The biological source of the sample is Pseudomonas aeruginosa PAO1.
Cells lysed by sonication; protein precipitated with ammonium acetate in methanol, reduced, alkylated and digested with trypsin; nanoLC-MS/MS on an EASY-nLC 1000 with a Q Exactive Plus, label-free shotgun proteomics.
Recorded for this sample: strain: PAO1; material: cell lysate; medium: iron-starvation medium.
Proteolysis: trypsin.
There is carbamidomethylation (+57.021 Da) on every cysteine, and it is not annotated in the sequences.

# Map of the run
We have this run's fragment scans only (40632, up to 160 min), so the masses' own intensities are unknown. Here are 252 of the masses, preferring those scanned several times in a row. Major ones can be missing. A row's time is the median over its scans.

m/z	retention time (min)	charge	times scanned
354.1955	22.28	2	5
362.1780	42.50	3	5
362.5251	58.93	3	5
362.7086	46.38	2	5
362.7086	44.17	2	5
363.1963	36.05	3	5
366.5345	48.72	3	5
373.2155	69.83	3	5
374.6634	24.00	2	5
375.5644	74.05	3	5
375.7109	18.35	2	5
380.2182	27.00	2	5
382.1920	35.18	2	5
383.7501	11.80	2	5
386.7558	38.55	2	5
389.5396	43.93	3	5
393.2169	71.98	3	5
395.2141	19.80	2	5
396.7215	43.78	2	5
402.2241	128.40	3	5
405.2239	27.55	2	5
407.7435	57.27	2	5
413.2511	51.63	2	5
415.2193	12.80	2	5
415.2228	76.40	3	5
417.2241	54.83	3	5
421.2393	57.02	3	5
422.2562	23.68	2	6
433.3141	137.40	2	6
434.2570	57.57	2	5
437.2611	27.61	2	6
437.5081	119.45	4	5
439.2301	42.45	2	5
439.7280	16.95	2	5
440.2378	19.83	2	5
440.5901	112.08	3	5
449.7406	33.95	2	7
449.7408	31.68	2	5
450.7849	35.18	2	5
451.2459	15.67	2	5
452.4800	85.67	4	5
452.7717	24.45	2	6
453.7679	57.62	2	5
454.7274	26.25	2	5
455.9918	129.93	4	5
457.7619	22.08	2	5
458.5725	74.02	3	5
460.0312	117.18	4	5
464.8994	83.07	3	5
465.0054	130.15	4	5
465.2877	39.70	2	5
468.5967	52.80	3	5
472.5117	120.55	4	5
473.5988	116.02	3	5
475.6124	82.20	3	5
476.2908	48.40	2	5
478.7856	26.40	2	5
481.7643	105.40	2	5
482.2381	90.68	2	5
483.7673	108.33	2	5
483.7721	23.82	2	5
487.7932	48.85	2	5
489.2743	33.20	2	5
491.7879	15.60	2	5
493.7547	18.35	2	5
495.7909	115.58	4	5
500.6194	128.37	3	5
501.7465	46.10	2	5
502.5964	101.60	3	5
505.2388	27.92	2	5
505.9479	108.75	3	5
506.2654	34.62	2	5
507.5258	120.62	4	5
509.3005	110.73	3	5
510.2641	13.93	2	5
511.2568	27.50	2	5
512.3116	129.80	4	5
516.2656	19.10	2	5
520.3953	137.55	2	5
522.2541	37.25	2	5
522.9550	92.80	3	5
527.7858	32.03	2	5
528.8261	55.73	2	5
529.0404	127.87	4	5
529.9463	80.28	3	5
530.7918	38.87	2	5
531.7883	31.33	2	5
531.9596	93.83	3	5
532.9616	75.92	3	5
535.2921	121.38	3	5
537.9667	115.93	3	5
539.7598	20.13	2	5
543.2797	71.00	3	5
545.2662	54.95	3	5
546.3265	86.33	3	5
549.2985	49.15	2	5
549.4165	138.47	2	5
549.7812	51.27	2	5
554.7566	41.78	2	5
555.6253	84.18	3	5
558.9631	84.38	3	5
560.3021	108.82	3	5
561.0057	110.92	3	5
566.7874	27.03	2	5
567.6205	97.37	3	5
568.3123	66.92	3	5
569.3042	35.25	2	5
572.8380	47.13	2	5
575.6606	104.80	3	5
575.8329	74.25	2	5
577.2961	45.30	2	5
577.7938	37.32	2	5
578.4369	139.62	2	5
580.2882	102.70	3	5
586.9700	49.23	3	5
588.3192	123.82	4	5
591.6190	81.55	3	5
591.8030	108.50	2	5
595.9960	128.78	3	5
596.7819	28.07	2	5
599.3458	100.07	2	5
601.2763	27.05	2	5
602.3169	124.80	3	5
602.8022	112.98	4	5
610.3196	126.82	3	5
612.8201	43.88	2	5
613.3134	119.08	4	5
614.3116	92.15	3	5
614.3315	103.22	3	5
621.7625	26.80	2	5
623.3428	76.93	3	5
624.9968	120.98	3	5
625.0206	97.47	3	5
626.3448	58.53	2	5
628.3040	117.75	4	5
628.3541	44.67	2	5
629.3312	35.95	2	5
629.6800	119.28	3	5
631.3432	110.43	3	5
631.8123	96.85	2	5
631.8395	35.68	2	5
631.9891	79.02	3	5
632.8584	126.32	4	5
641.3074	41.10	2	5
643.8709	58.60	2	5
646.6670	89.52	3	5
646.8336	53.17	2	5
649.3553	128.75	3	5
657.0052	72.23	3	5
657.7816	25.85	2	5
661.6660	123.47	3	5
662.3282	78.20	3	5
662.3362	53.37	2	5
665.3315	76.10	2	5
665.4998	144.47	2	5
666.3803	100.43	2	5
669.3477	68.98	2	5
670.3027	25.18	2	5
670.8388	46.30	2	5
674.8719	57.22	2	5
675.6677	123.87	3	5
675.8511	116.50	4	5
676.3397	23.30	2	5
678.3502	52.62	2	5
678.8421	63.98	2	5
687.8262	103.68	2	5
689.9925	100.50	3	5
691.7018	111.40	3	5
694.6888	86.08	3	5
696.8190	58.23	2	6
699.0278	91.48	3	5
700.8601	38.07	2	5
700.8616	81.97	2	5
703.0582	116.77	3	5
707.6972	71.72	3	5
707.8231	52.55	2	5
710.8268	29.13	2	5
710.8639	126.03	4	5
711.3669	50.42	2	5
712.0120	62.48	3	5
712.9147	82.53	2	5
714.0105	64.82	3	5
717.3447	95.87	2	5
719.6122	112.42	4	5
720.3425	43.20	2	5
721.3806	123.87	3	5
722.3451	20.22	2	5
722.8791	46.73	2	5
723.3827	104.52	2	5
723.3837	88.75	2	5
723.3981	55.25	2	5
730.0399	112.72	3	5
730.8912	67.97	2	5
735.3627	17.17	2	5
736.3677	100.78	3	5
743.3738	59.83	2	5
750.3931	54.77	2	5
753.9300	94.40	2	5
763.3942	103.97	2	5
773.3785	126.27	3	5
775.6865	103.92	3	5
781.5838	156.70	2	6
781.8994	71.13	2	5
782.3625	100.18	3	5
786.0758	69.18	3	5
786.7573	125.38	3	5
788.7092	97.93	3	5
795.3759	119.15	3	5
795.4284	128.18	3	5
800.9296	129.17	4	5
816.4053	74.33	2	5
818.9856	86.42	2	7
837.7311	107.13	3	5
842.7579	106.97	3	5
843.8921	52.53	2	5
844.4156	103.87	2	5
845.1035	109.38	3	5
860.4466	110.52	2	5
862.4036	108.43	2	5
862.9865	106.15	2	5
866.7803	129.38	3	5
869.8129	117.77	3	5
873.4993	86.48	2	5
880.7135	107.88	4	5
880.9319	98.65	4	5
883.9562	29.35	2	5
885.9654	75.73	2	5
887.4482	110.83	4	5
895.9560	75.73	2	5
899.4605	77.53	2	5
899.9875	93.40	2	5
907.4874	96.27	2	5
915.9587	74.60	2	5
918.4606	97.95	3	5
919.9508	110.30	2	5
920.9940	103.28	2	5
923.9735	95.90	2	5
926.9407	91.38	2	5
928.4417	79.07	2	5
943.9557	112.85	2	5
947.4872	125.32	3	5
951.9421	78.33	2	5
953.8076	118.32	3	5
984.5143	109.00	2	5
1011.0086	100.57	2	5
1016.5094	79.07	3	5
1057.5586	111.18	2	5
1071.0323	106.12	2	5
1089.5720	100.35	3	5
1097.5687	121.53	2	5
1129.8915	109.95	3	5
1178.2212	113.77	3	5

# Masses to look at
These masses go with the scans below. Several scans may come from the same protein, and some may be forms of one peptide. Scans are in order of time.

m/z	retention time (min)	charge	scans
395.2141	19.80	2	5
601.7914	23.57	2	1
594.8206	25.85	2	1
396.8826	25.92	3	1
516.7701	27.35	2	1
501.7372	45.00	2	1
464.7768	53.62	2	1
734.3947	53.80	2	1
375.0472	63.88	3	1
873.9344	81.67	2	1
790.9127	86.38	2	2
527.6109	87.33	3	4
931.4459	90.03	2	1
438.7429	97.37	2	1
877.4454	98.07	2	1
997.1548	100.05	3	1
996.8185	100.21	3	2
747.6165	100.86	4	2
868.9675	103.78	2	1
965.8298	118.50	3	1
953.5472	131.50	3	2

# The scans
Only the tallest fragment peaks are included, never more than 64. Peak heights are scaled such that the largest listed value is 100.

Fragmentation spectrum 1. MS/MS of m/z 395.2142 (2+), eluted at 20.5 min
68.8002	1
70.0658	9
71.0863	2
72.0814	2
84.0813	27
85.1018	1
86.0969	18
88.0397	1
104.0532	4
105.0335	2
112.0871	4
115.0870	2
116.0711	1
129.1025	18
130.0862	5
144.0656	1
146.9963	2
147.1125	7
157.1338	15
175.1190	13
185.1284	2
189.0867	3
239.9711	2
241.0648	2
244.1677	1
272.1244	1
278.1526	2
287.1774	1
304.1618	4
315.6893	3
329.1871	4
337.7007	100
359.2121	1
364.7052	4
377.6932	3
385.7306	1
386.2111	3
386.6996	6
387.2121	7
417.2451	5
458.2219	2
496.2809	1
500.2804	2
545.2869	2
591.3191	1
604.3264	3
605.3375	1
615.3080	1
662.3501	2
Peak annotations: none
Suggested sequence: unassigned

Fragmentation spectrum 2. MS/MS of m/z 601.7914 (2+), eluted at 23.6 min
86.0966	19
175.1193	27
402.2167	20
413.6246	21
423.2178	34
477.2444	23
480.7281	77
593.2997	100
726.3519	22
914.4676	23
Peak annotations: {"y1": 175.12, "y4": 477.24, "y7++": 423.22, "y8++": 480.73, "b6": 726.35, "b5-H2O": 593.30, "imm(L/I)": 86.10}
Suggested sequence: IEDRPDNSTR
Probability: 90%
Source protein: Bifunctional chorismate mutase/prephenate dehydratase (pheA, Q9HZ67)

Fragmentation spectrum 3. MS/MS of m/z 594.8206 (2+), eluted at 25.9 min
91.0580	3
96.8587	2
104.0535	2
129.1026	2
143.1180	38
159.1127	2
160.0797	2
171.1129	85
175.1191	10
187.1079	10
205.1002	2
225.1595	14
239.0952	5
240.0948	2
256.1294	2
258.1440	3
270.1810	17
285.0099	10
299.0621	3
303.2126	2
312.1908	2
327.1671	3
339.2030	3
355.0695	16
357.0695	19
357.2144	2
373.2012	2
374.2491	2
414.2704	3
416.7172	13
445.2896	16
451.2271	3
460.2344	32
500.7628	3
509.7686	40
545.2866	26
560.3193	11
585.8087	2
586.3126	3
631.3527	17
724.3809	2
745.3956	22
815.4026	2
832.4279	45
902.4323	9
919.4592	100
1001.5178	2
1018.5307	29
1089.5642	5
Peak annotations: {"y1": 175.12, "y2": 303.21, "y3": 374.25, "y4": 445.29, "y5": 560.32, "y6": 631.35, "y7": 745.40, "y7++": 373.20, "y8": 832.43, "y8++": 416.72, "y9": 919.46, "y9++": 460.23, "y10": 1018.53, "y10++": 509.77, "y11": 1089.56, "y11++": 545.29, "b2": 171.11, "b3": 270.18, "b4": 357.21, "y9-NH3": 902.43, "y9-H2O++": 451.23, "y10-H2O++": 500.76, "b4-H2O": 339.20, "a2": 143.12, "p-NH3++": 586.31, "internal VS-CO": 159.11, "internal VS": 187.11, "internal AVS": 258.14}
Suggested sequence: VAVSSNADAAKR
Probability: 99%
Source protein: Bifunctional chorismate mutase/prephenate dehydratase (pheA, Q9HZ67)

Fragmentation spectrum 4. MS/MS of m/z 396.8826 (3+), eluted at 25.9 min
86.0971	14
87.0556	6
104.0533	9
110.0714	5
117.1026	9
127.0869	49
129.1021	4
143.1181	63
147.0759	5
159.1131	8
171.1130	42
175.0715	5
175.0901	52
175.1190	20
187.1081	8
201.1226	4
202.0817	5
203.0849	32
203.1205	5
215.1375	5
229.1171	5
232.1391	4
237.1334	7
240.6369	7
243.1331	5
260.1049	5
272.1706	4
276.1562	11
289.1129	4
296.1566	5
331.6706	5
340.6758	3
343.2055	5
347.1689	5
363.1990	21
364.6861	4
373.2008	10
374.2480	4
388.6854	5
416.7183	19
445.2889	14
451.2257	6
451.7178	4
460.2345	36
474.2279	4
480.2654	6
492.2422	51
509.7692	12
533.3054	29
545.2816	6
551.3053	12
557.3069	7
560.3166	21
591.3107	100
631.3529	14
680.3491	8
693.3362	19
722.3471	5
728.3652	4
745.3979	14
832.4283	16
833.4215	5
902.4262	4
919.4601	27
Same neutral mass as scan 3, at another charge and at about the same time. The peaks in common include scan 3's y7, y7++, y8, y8++, y9, y9++, y10++ and y11++.
Peak annotations: {"y1": 175.12, "y3": 374.25, "y4": 445.29, "y5": 560.32, "y6": 631.35, "y7": 745.40, "y7++": 373.20, "y8": 832.43, "y8++": 416.72, "y9": 919.46, "y9++": 460.23, "y10++": 509.77, "y11++": 545.28, "b2": 171.11, "y7-NH3": 728.37, "y7-NH3++": 364.69, "y9-NH3": 902.43, "y9-H2O++": 451.23, "y9-NH3++": 451.72, "a2": 143.12, "internal SSN": 289.11, "imm(N)": 87.06}
Suggested sequence: VAVSSNADAAKR
Probability: 99%
Source protein: Bifunctional chorismate mutase/prephenate dehydratase (pheA, Q9HZ67)
Probable co-eluting peptide: AMVETSR (2+), giving b2 203.08, y3 363.20, y4 492.24, y5 591.31, y6 722.35

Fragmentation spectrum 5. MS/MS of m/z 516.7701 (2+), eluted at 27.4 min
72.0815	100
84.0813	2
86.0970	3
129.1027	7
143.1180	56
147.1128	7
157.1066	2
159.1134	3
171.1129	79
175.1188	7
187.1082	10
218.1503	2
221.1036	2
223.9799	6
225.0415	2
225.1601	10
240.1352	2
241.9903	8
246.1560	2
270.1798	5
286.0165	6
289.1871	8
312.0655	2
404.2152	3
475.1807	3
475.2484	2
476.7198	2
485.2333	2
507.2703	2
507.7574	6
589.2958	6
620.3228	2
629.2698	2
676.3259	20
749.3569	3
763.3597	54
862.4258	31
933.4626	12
Compared with scan 4, this peptide measures about 156.10 Da lighter. Shared peaks include that scan's b2. Shifted by that mass: that scan's y3 to 218.15 (y2 here), y4 to 289.19 (y3 here), y5 to 404.22 (y4 here), y6 to 475.25 (y5 here), y7 to 589.30 (y6 here).
Peak annotations: {"y1": 147.11, "y2": 218.15, "y3": 289.19, "y4": 404.22, "y5": 475.25, "y6": 589.30, "y7": 676.33, "y8": 763.36, "y9": 862.43, "y10": 933.46, "b2": 171.11, "b3": 270.18, "y1-H2O": 129.10, "a2": 143.12, "internal VS-CO": 159.11, "internal VS": 187.11, "imm(V)": 72.08, "imm(K-NH3)": 84.08}
Suggested sequence: VAVSSNADAAK
Probability: 99%
Source protein: Bifunctional chorismate mutase/prephenate dehydratase (pheA, Q9HZ67)

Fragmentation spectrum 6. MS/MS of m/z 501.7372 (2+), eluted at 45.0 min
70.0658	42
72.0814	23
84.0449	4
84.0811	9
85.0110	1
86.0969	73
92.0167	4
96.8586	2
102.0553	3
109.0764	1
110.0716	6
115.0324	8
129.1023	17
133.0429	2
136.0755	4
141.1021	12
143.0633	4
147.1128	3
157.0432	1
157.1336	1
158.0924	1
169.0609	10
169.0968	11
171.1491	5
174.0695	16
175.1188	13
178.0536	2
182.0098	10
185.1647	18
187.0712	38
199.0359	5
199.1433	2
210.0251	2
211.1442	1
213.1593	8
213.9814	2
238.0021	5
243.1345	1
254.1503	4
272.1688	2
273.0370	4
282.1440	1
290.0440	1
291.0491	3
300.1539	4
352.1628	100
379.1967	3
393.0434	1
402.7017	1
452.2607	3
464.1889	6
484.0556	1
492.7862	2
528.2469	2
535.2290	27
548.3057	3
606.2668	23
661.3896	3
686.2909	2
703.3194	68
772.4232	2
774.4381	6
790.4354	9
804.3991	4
Peak annotations: {"y1": 175.12, "y3": 464.19, "y4": 535.23, "y5": 606.27, "y6": 703.32, "y6++": 352.16, "b2": 187.07, "b3": 300.15, "y1-NH3": 158.09, "y6-NH3": 686.29, "b2-H2O": 169.06, "b3-H2O": 282.14, "b4-H2O": 379.20, "a1": 102.06, "internal PA-CO": 141.10, "internal PA": 169.10, "internal LP": 211.14, "imm(P)": 70.07, "imm(E-H2O)": 84.04, "imm(L/I)": 86.10, "imm(C(cam))": 133.04}
Suggested sequence: EGLPAACER
Probability: 99%
Source protein: Probable oxidoreductase (PA0804, Q9I5D4)

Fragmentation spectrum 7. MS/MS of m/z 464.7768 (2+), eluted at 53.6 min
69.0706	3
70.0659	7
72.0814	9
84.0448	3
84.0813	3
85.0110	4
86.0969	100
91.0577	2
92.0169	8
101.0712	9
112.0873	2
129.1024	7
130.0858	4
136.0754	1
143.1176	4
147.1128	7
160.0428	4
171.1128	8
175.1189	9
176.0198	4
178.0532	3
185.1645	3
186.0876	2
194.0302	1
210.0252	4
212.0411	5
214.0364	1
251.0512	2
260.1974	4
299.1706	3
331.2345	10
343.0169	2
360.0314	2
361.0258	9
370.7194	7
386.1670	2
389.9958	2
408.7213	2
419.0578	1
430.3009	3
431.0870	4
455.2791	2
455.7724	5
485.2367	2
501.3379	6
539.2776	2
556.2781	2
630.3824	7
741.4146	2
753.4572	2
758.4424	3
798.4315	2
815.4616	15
Peak annotations: {"y1": 147.11, "y2": 260.20, "y3": 331.23, "y4": 430.30, "y5": 501.34, "y6": 630.38, "y7": 758.44, "y8": 815.46, "b2": 171.11, "b3": 299.17, "y1-H2O": 129.10, "y1-NH3": 130.09, "y7-NH3": 741.41, "y7-H2O++": 370.72, "y8-NH3": 798.43, "a2": 143.12, "p-H2O++": 455.77, "internal GQ": 186.09, "internal GQEA": 386.17, "imm(V)": 72.08, "imm(E-H2O)": 84.04, "imm(K-NH3)": 84.08, "imm(L/I)": 86.10, "imm(Q)": 101.07}
Suggested sequence: IGQEAVALK
Probability: 99%
Source protein: Bifunctional chorismate mutase/prephenate dehydratase (pheA, Q9HZ67)

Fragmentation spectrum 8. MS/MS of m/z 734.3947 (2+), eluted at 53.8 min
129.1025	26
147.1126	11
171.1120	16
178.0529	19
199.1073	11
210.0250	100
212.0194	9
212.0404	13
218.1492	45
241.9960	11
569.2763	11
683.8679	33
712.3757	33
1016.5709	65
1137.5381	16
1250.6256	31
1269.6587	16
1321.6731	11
Peak annotations: {"y1": 147.11, "y2": 218.15, "y11": 1269.66, "y12++": 683.87, "b2": 199.11, "b10": 1137.54, "b10++": 569.28, "b11": 1250.63, "b12": 1321.67, "y1-H2O": 129.10, "a2": 171.11}
Suggested sequence: TPPEQRDEALIAK
Probability: 90%
Source protein: Glutathione S-transferase GstB (PA2813, Q9I030)

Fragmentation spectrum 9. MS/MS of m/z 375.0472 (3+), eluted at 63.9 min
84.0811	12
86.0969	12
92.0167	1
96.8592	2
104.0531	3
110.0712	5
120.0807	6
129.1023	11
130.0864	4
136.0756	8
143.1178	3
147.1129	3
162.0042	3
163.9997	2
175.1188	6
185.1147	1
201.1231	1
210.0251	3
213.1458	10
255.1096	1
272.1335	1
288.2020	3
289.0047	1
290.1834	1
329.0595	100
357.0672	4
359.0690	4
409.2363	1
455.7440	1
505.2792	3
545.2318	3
Peak annotations: none
Suggested sequence: unidentified

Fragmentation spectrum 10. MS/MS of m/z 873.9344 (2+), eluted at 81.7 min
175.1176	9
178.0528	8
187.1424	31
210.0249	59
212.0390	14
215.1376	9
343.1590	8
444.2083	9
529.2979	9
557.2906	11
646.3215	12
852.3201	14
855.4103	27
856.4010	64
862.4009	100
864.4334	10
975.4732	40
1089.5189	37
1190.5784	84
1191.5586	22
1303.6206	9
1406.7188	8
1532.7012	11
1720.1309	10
Peak annotations: {"y1": 175.12, "y6": 646.32, "y8": 862.40, "y9": 975.47, "y10": 1089.52, "y11": 1190.58, "y14": 1532.70, "b2": 215.14, "b4": 444.21, "b5": 557.29, "a2": 187.14, "a5": 529.30, "internal IDN": 343.16}
Suggested sequence: TIDNLTNISENATNAR
Probability: 99%
Source protein: B-type flagellin (fliC, P72151)

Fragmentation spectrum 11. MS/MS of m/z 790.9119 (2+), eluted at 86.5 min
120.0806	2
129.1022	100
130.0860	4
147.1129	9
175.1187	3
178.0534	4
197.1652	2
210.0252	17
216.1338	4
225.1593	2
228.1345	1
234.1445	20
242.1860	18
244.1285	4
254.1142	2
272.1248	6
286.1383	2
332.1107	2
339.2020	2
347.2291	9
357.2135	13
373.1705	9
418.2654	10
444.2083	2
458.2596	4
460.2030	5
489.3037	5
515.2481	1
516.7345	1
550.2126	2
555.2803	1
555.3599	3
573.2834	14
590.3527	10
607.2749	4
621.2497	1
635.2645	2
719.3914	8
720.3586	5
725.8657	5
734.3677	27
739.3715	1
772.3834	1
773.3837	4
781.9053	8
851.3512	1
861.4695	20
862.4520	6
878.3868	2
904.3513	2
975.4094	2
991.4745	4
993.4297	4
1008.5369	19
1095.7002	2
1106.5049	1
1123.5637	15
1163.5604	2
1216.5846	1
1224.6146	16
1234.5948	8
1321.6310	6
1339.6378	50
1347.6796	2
Peak annotations: {"y1": 147.11, "y2": 234.14, "y3": 347.23, "y4": 418.27, "y5": 489.30, "y6": 590.35, "y7": 719.39, "y9": 861.47, "y10": 1008.54, "y11": 1123.56, "y12": 1224.61, "y13": 1339.64, "y14++": 734.37, "b2": 242.19, "b3": 357.21, "b4": 458.26, "b5": 573.28, "b6": 720.36, "b9": 991.47, "b11": 1163.56, "b12": 1234.59, "b13": 1347.68, "y1-H2O": 129.10, "y1-NH3": 130.09, "y2-H2O": 216.13, "y13-H2O": 1321.63, "b2-NH3": 225.16, "b3-H2O": 339.20, "b5-H2O": 555.28, "b7-H2O": 773.38, "b12-H2O": 1216.58, "p-H2O++": 781.91, "internal KD": 244.13, "internal AAE-H2O": 254.11, "internal AAE": 272.12, "internal DTD": 332.11, "internal AAET": 373.17, "internal KDTD": 460.20, "imm(F)": 120.08}
Suggested sequence: IKDTDFAAETAALSK
Probability: 99%
Source protein: B-type flagellin (fliC, P72151)

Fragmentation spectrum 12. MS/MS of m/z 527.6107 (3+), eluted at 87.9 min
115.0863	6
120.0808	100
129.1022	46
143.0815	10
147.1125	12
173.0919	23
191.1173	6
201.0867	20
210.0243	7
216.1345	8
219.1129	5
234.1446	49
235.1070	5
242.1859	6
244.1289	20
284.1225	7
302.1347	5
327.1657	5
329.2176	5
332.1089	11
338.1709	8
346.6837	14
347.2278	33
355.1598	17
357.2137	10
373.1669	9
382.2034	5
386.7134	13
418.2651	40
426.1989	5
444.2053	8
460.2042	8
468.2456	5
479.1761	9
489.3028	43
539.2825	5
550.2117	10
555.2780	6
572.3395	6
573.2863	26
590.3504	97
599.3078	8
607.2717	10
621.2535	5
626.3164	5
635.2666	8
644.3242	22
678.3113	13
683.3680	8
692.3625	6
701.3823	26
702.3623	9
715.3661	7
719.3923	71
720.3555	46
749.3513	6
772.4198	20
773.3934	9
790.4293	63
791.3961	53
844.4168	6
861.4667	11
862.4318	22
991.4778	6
Same neutral mass as scan 11, in a different charge state. Shared peaks include that scan's y1, y2, y3, y4, y5, y6, y7 and y9.
Peak annotations: {"y1": 147.11, "y2": 234.14, "y3": 347.23, "y4": 418.27, "y5": 489.30, "y6": 590.35, "y7": 719.39, "y8": 790.43, "y9": 861.47, "b2": 242.19, "b3": 357.21, "b5": 573.29, "b6": 720.36, "b7": 791.40, "b8": 862.43, "b9": 991.48, "y1-H2O": 129.10, "y2-H2O": 216.13, "y6-H2O": 572.34, "y7-H2O": 701.38, "y7-NH3": 702.36, "y8-H2O": 772.42, "y8-H2O++": 386.71, "b5-H2O": 555.28, "b8-H2O": 844.42, "a3": 329.22, "a6": 692.36, "internal AA-CO": 115.09, "internal AA": 143.08, "internal TA": 173.09, "internal FA-CO": 191.12, "internal AE": 201.09, "internal FA": 219.11, "internal KD": 244.13, "internal AET-H2O": 284.12, "internal AET": 302.13, "internal DTD": 332.11, "internal KDTD": 460.20, "internal DTDF": 479.18, "imm(F)": 120.08}
Suggested sequence: IKDTDFAAETAALSK
Probability: 99%
Source protein: B-type flagellin (fliC, P72151)

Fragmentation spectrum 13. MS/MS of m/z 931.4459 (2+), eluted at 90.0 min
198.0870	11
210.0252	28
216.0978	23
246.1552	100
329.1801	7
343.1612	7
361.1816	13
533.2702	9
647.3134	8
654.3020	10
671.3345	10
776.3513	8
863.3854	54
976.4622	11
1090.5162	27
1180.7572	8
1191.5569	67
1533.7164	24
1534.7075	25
Peak annotations: {"y2": 246.16, "y3": 361.18, "y5": 533.27, "y6": 647.31, "y7": 776.35, "y8": 863.39, "y9": 976.46, "y10": 1090.52, "y11": 1191.56, "y14": 1533.72, "b2": 216.10, "b3": 329.18, "b6": 671.33, "b2-H2O": 198.09, "b6-NH3": 654.30, "internal IDN": 343.16, "y14 iso1": 1534.71}
Suggested sequence: NTIDNLTNISENATN[Deamidated]AR
Probability: 99%
Source protein: B-type flagellin (fliC, P72151)

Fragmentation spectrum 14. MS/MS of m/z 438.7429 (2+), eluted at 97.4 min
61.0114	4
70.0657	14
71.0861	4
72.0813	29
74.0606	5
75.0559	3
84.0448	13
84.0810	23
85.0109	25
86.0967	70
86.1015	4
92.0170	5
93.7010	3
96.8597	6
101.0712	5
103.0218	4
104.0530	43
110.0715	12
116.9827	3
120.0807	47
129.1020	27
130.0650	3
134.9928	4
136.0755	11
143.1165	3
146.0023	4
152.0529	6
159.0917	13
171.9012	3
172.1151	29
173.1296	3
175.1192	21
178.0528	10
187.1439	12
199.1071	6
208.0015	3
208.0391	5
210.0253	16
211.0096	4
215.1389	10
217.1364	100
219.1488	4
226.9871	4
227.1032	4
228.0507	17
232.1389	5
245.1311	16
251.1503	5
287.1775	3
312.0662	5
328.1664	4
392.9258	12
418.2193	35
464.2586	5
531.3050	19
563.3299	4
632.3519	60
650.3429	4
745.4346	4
Peak annotations: {"y1": 175.12, "y2": 232.14, "y3": 418.22, "y4": 531.31, "y5": 632.35, "y6": 745.43, "b2": 245.13, "b3-H2O": 328.17, "a2": 217.14, "internal LT-CO": 187.14, "internal LT": 215.14, "imm(T)": 74.06, "imm(L/I)": 86.10, "imm(M)": 104.05, "imm(W)": 159.09}
Suggested sequence: MLTIWGR
Probability: 99%
Source protein: Glutathione S-transferase GstB (PA2813, Q9I030)

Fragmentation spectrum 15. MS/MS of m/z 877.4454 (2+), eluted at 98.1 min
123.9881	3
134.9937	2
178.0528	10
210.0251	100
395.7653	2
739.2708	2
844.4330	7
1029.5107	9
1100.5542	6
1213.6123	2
Peak annotations: {"y7": 844.43, "y9": 1029.51, "y10": 1100.55, "y11": 1213.61}
Suggested sequence: VPDQTLAGQPWLSGER
Probability: 90%
Source protein: Glutathione S-transferase GstB (PA2813, Q9I030)

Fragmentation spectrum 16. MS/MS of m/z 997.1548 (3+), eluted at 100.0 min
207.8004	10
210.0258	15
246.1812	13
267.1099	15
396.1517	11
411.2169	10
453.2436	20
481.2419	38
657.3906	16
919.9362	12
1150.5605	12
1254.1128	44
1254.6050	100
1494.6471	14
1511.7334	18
Peak annotations: {"y2": 246.18, "y7": 657.39, "y14": 1511.73, "y23++": 1254.11, "b4": 481.24, "b11": 1150.56, "a4": 453.24, "internal EH": 267.11, "y23++ iso1": 1254.61}
Suggested sequence: LTEHPSGSDLLYYPNENREDSPAGVVK at M+2
Probability: 60%
Alternatives: none of these (confidence 40%)
Source protein: Pyocin-S2 immunity protein (imm2, Q06579) (or a close relative), if the peptide is right

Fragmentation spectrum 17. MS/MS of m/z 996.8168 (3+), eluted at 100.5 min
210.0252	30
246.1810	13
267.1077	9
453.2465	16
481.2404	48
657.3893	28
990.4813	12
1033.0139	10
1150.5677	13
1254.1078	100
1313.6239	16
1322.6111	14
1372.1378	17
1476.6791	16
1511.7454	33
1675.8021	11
Peak annotations: {"y2": 246.18, "y7": 657.39, "y14": 1511.75, "y23++": 1254.11, "y24++": 1322.61, "b4": 481.24, "b11": 1150.57, "b12": 1313.62, "b13": 1476.68, "a4": 453.25, "p-H2O+++": 990.48, "internal EH": 267.11}
Suggested sequence: LTEHPSGSDLLYYPNENREDSPAGVVK at M+1
Probability: 90%
Source protein: Pyocin-S2 immunity protein (imm2, Q06579) (or a close relative)

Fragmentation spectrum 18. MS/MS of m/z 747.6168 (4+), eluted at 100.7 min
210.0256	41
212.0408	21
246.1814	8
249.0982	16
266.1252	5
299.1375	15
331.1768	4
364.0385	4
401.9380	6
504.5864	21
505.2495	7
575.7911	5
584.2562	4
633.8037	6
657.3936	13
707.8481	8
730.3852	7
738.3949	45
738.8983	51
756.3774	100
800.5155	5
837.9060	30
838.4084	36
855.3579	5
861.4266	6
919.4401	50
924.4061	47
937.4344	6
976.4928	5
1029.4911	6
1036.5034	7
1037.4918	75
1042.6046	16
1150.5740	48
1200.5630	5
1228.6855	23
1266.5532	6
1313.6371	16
Peak annotations: {"y2": 246.18, "y7": 657.39, "y13++": 707.85, "y14++": 756.38, "y14+++": 504.59, "y15++": 837.91, "y16++": 919.44, "b9": 924.41, "b10": 1037.49, "b11": 1150.57, "b11++": 575.79, "b12": 1313.64, "y15++ iso1": 838.41}
Suggested sequence: LTEHPSGSDLLYYPNENREDSPAGVVK
Probability: 90%
Source protein: Pyocin-S2 immunity protein (imm2, Q06579) (or a close relative)

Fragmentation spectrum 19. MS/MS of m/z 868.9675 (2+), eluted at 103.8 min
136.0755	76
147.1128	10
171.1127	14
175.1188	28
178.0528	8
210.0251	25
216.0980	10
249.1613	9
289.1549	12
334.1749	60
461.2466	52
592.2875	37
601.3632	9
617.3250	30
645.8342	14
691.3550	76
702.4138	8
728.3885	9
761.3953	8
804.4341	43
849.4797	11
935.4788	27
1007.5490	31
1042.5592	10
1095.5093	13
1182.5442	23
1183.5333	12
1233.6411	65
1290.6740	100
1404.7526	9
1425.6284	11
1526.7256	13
Peak annotations: {"y1": 147.11, "y6": 601.36, "y7": 702.41, "y8": 849.48, "y10": 1007.55, "y12": 1233.64, "y12++": 617.33, "y13": 1290.67, "y13++": 645.83, "b2": 171.11, "b3": 334.17, "imm(Y)": 136.08}
Suggested sequence: VAYLGPEGTFTQAAALK
Probability: 99%
Source protein: Bifunctional chorismate mutase/prephenate dehydratase (pheA, Q9HZ67)

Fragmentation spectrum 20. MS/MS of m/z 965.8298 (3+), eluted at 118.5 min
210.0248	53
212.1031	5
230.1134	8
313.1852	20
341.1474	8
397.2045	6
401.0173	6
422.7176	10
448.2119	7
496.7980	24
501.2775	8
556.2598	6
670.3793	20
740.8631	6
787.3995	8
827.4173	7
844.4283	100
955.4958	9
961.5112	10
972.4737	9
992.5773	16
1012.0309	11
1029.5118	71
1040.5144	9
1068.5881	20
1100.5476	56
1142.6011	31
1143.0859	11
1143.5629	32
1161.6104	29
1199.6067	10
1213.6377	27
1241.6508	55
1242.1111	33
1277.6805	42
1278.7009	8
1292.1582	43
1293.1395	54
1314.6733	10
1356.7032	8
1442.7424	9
Relative to scan 15, this peptide measures about 1141.59 Da heavier. Recurring here: scan 15's y7, y9, y10 and y11.
Peak annotations: {"y4": 448.21, "y7": 844.43, "y7++": 422.72, "y8": 972.47, "y9": 1029.51, "y10": 1100.55, "y11": 1213.64, "y12": 1314.67, "y13": 1442.74, "y17++": 955.50, "y18++": 1012.03, "y19++": 1068.59, "y21++": 1161.61, "y23++": 1292.16, "b3": 313.19, "b10": 1142.60, "b11": 1241.65, "y7-NH3": 827.42, "b4-NH3": 397.20, "b5-H2O": 556.26, "internal QT-H2O": 212.10, "internal QT": 230.11, "internal PDQ": 341.15}
Suggested sequence: ALQTCGELLRVPDQTLAGQPWLSGER
Probability: 99%
Source protein: Glutathione S-transferase GstB (PA2813, Q9I030)

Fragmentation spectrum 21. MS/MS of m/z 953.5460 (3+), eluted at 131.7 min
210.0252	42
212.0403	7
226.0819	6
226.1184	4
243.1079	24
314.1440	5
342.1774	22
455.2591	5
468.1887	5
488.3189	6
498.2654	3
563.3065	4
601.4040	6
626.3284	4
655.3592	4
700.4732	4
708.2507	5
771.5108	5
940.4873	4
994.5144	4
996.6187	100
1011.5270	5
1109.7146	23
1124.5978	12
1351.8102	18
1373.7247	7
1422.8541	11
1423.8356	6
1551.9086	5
Peak annotations: {"y4": 488.32, "y5": 601.40, "y6": 700.47, "y7": 771.51, "y9": 996.62, "y10": 1109.71, "y12": 1351.81, "y13": 1422.85, "b2": 243.11, "b3": 342.18, "b4": 455.26, "b9": 940.49, "b10": 1011.53, "b11": 1124.60, "b2-NH3": 226.08, "b10-NH3": 994.51, "internal PQ": 226.12, "internal QAN": 314.14}
Suggested sequence: NQVLQQAGTAILAQANQLPQAVLSLLR
Probability: 99%
Source protein: B-type flagellin (fliC, P72151)

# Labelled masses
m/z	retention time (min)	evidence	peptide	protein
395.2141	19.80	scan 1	unknown	-
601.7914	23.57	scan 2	IEDRPDNSTR	pheA
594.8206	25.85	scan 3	VAVSSNADAAKR	pheA
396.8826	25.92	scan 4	VAVSSNADAAKR	pheA
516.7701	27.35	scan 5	VAVSSNADAAK	pheA
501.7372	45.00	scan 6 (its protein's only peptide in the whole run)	EGLPAACER	Probable oxidoreductase (Q9I5D4) (rests on one peptide)
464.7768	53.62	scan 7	IGQEAVALK	pheA
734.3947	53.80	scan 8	TPPEQRDEALIAK	Glutathione S-transferase GstB (Q9I030)
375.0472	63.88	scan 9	unknown	-
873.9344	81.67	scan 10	TIDNLTNISENATNAR	fliC
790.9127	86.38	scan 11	IKDTDFAAETAALSK	fliC
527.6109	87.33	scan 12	IKDTDFAAETAALSK	fliC
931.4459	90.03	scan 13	NTIDNLTNISENATN[Deamidated]AR	fliC
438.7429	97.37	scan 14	MLTIWGR	Glutathione S-transferase GstB (Q9I030)
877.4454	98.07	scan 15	VPDQTLAGQPWLSGER	Glutathione S-transferase GstB (Q9I030)
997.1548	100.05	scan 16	LTEHPSGSDLLYYPNENREDSPAGVVK at M+2 (uncertain)	imm2 (or a close relative), if the peptide is right
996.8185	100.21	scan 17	LTEHPSGSDLLYYPNENREDSPAGVVK at M+1	imm2 (or a close relative)
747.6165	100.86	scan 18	LTEHPSGSDLLYYPNENREDSPAGVVK	imm2 (or a close relative)
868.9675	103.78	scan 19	VAYLGPEGTFTQAAALK	pheA
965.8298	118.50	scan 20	ALQTCGELLRVPDQTLAGQPWLSGER	Glutathione S-transferase GstB (Q9I030)
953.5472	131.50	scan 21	NQVLQQAGTAILAQANQLPQAVLSLLR	fliC

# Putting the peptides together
- Scans 2, 3, 4, 5, 7 and 19: 5 peptides of Bifunctional chorismate mutase/prephenate dehydratase (pheA, Q9HZ67). These scans cover residues 97-113, 218-229, 257-266 and 347-355 of its 365 residues.
- Scans 8, 14, 15 and 20: 4 peptides of Glutathione S-transferase GstB (PA2813, Q9I030). These scans cover residues 1-7 and 118-156 of its 206 residues.
- Scans 10, 11, 12, 13 and 21: 4 peptides of B-type flagellin (fliC, P72151). These scans cover residues 428-444 and 447-488 of its 488 residues.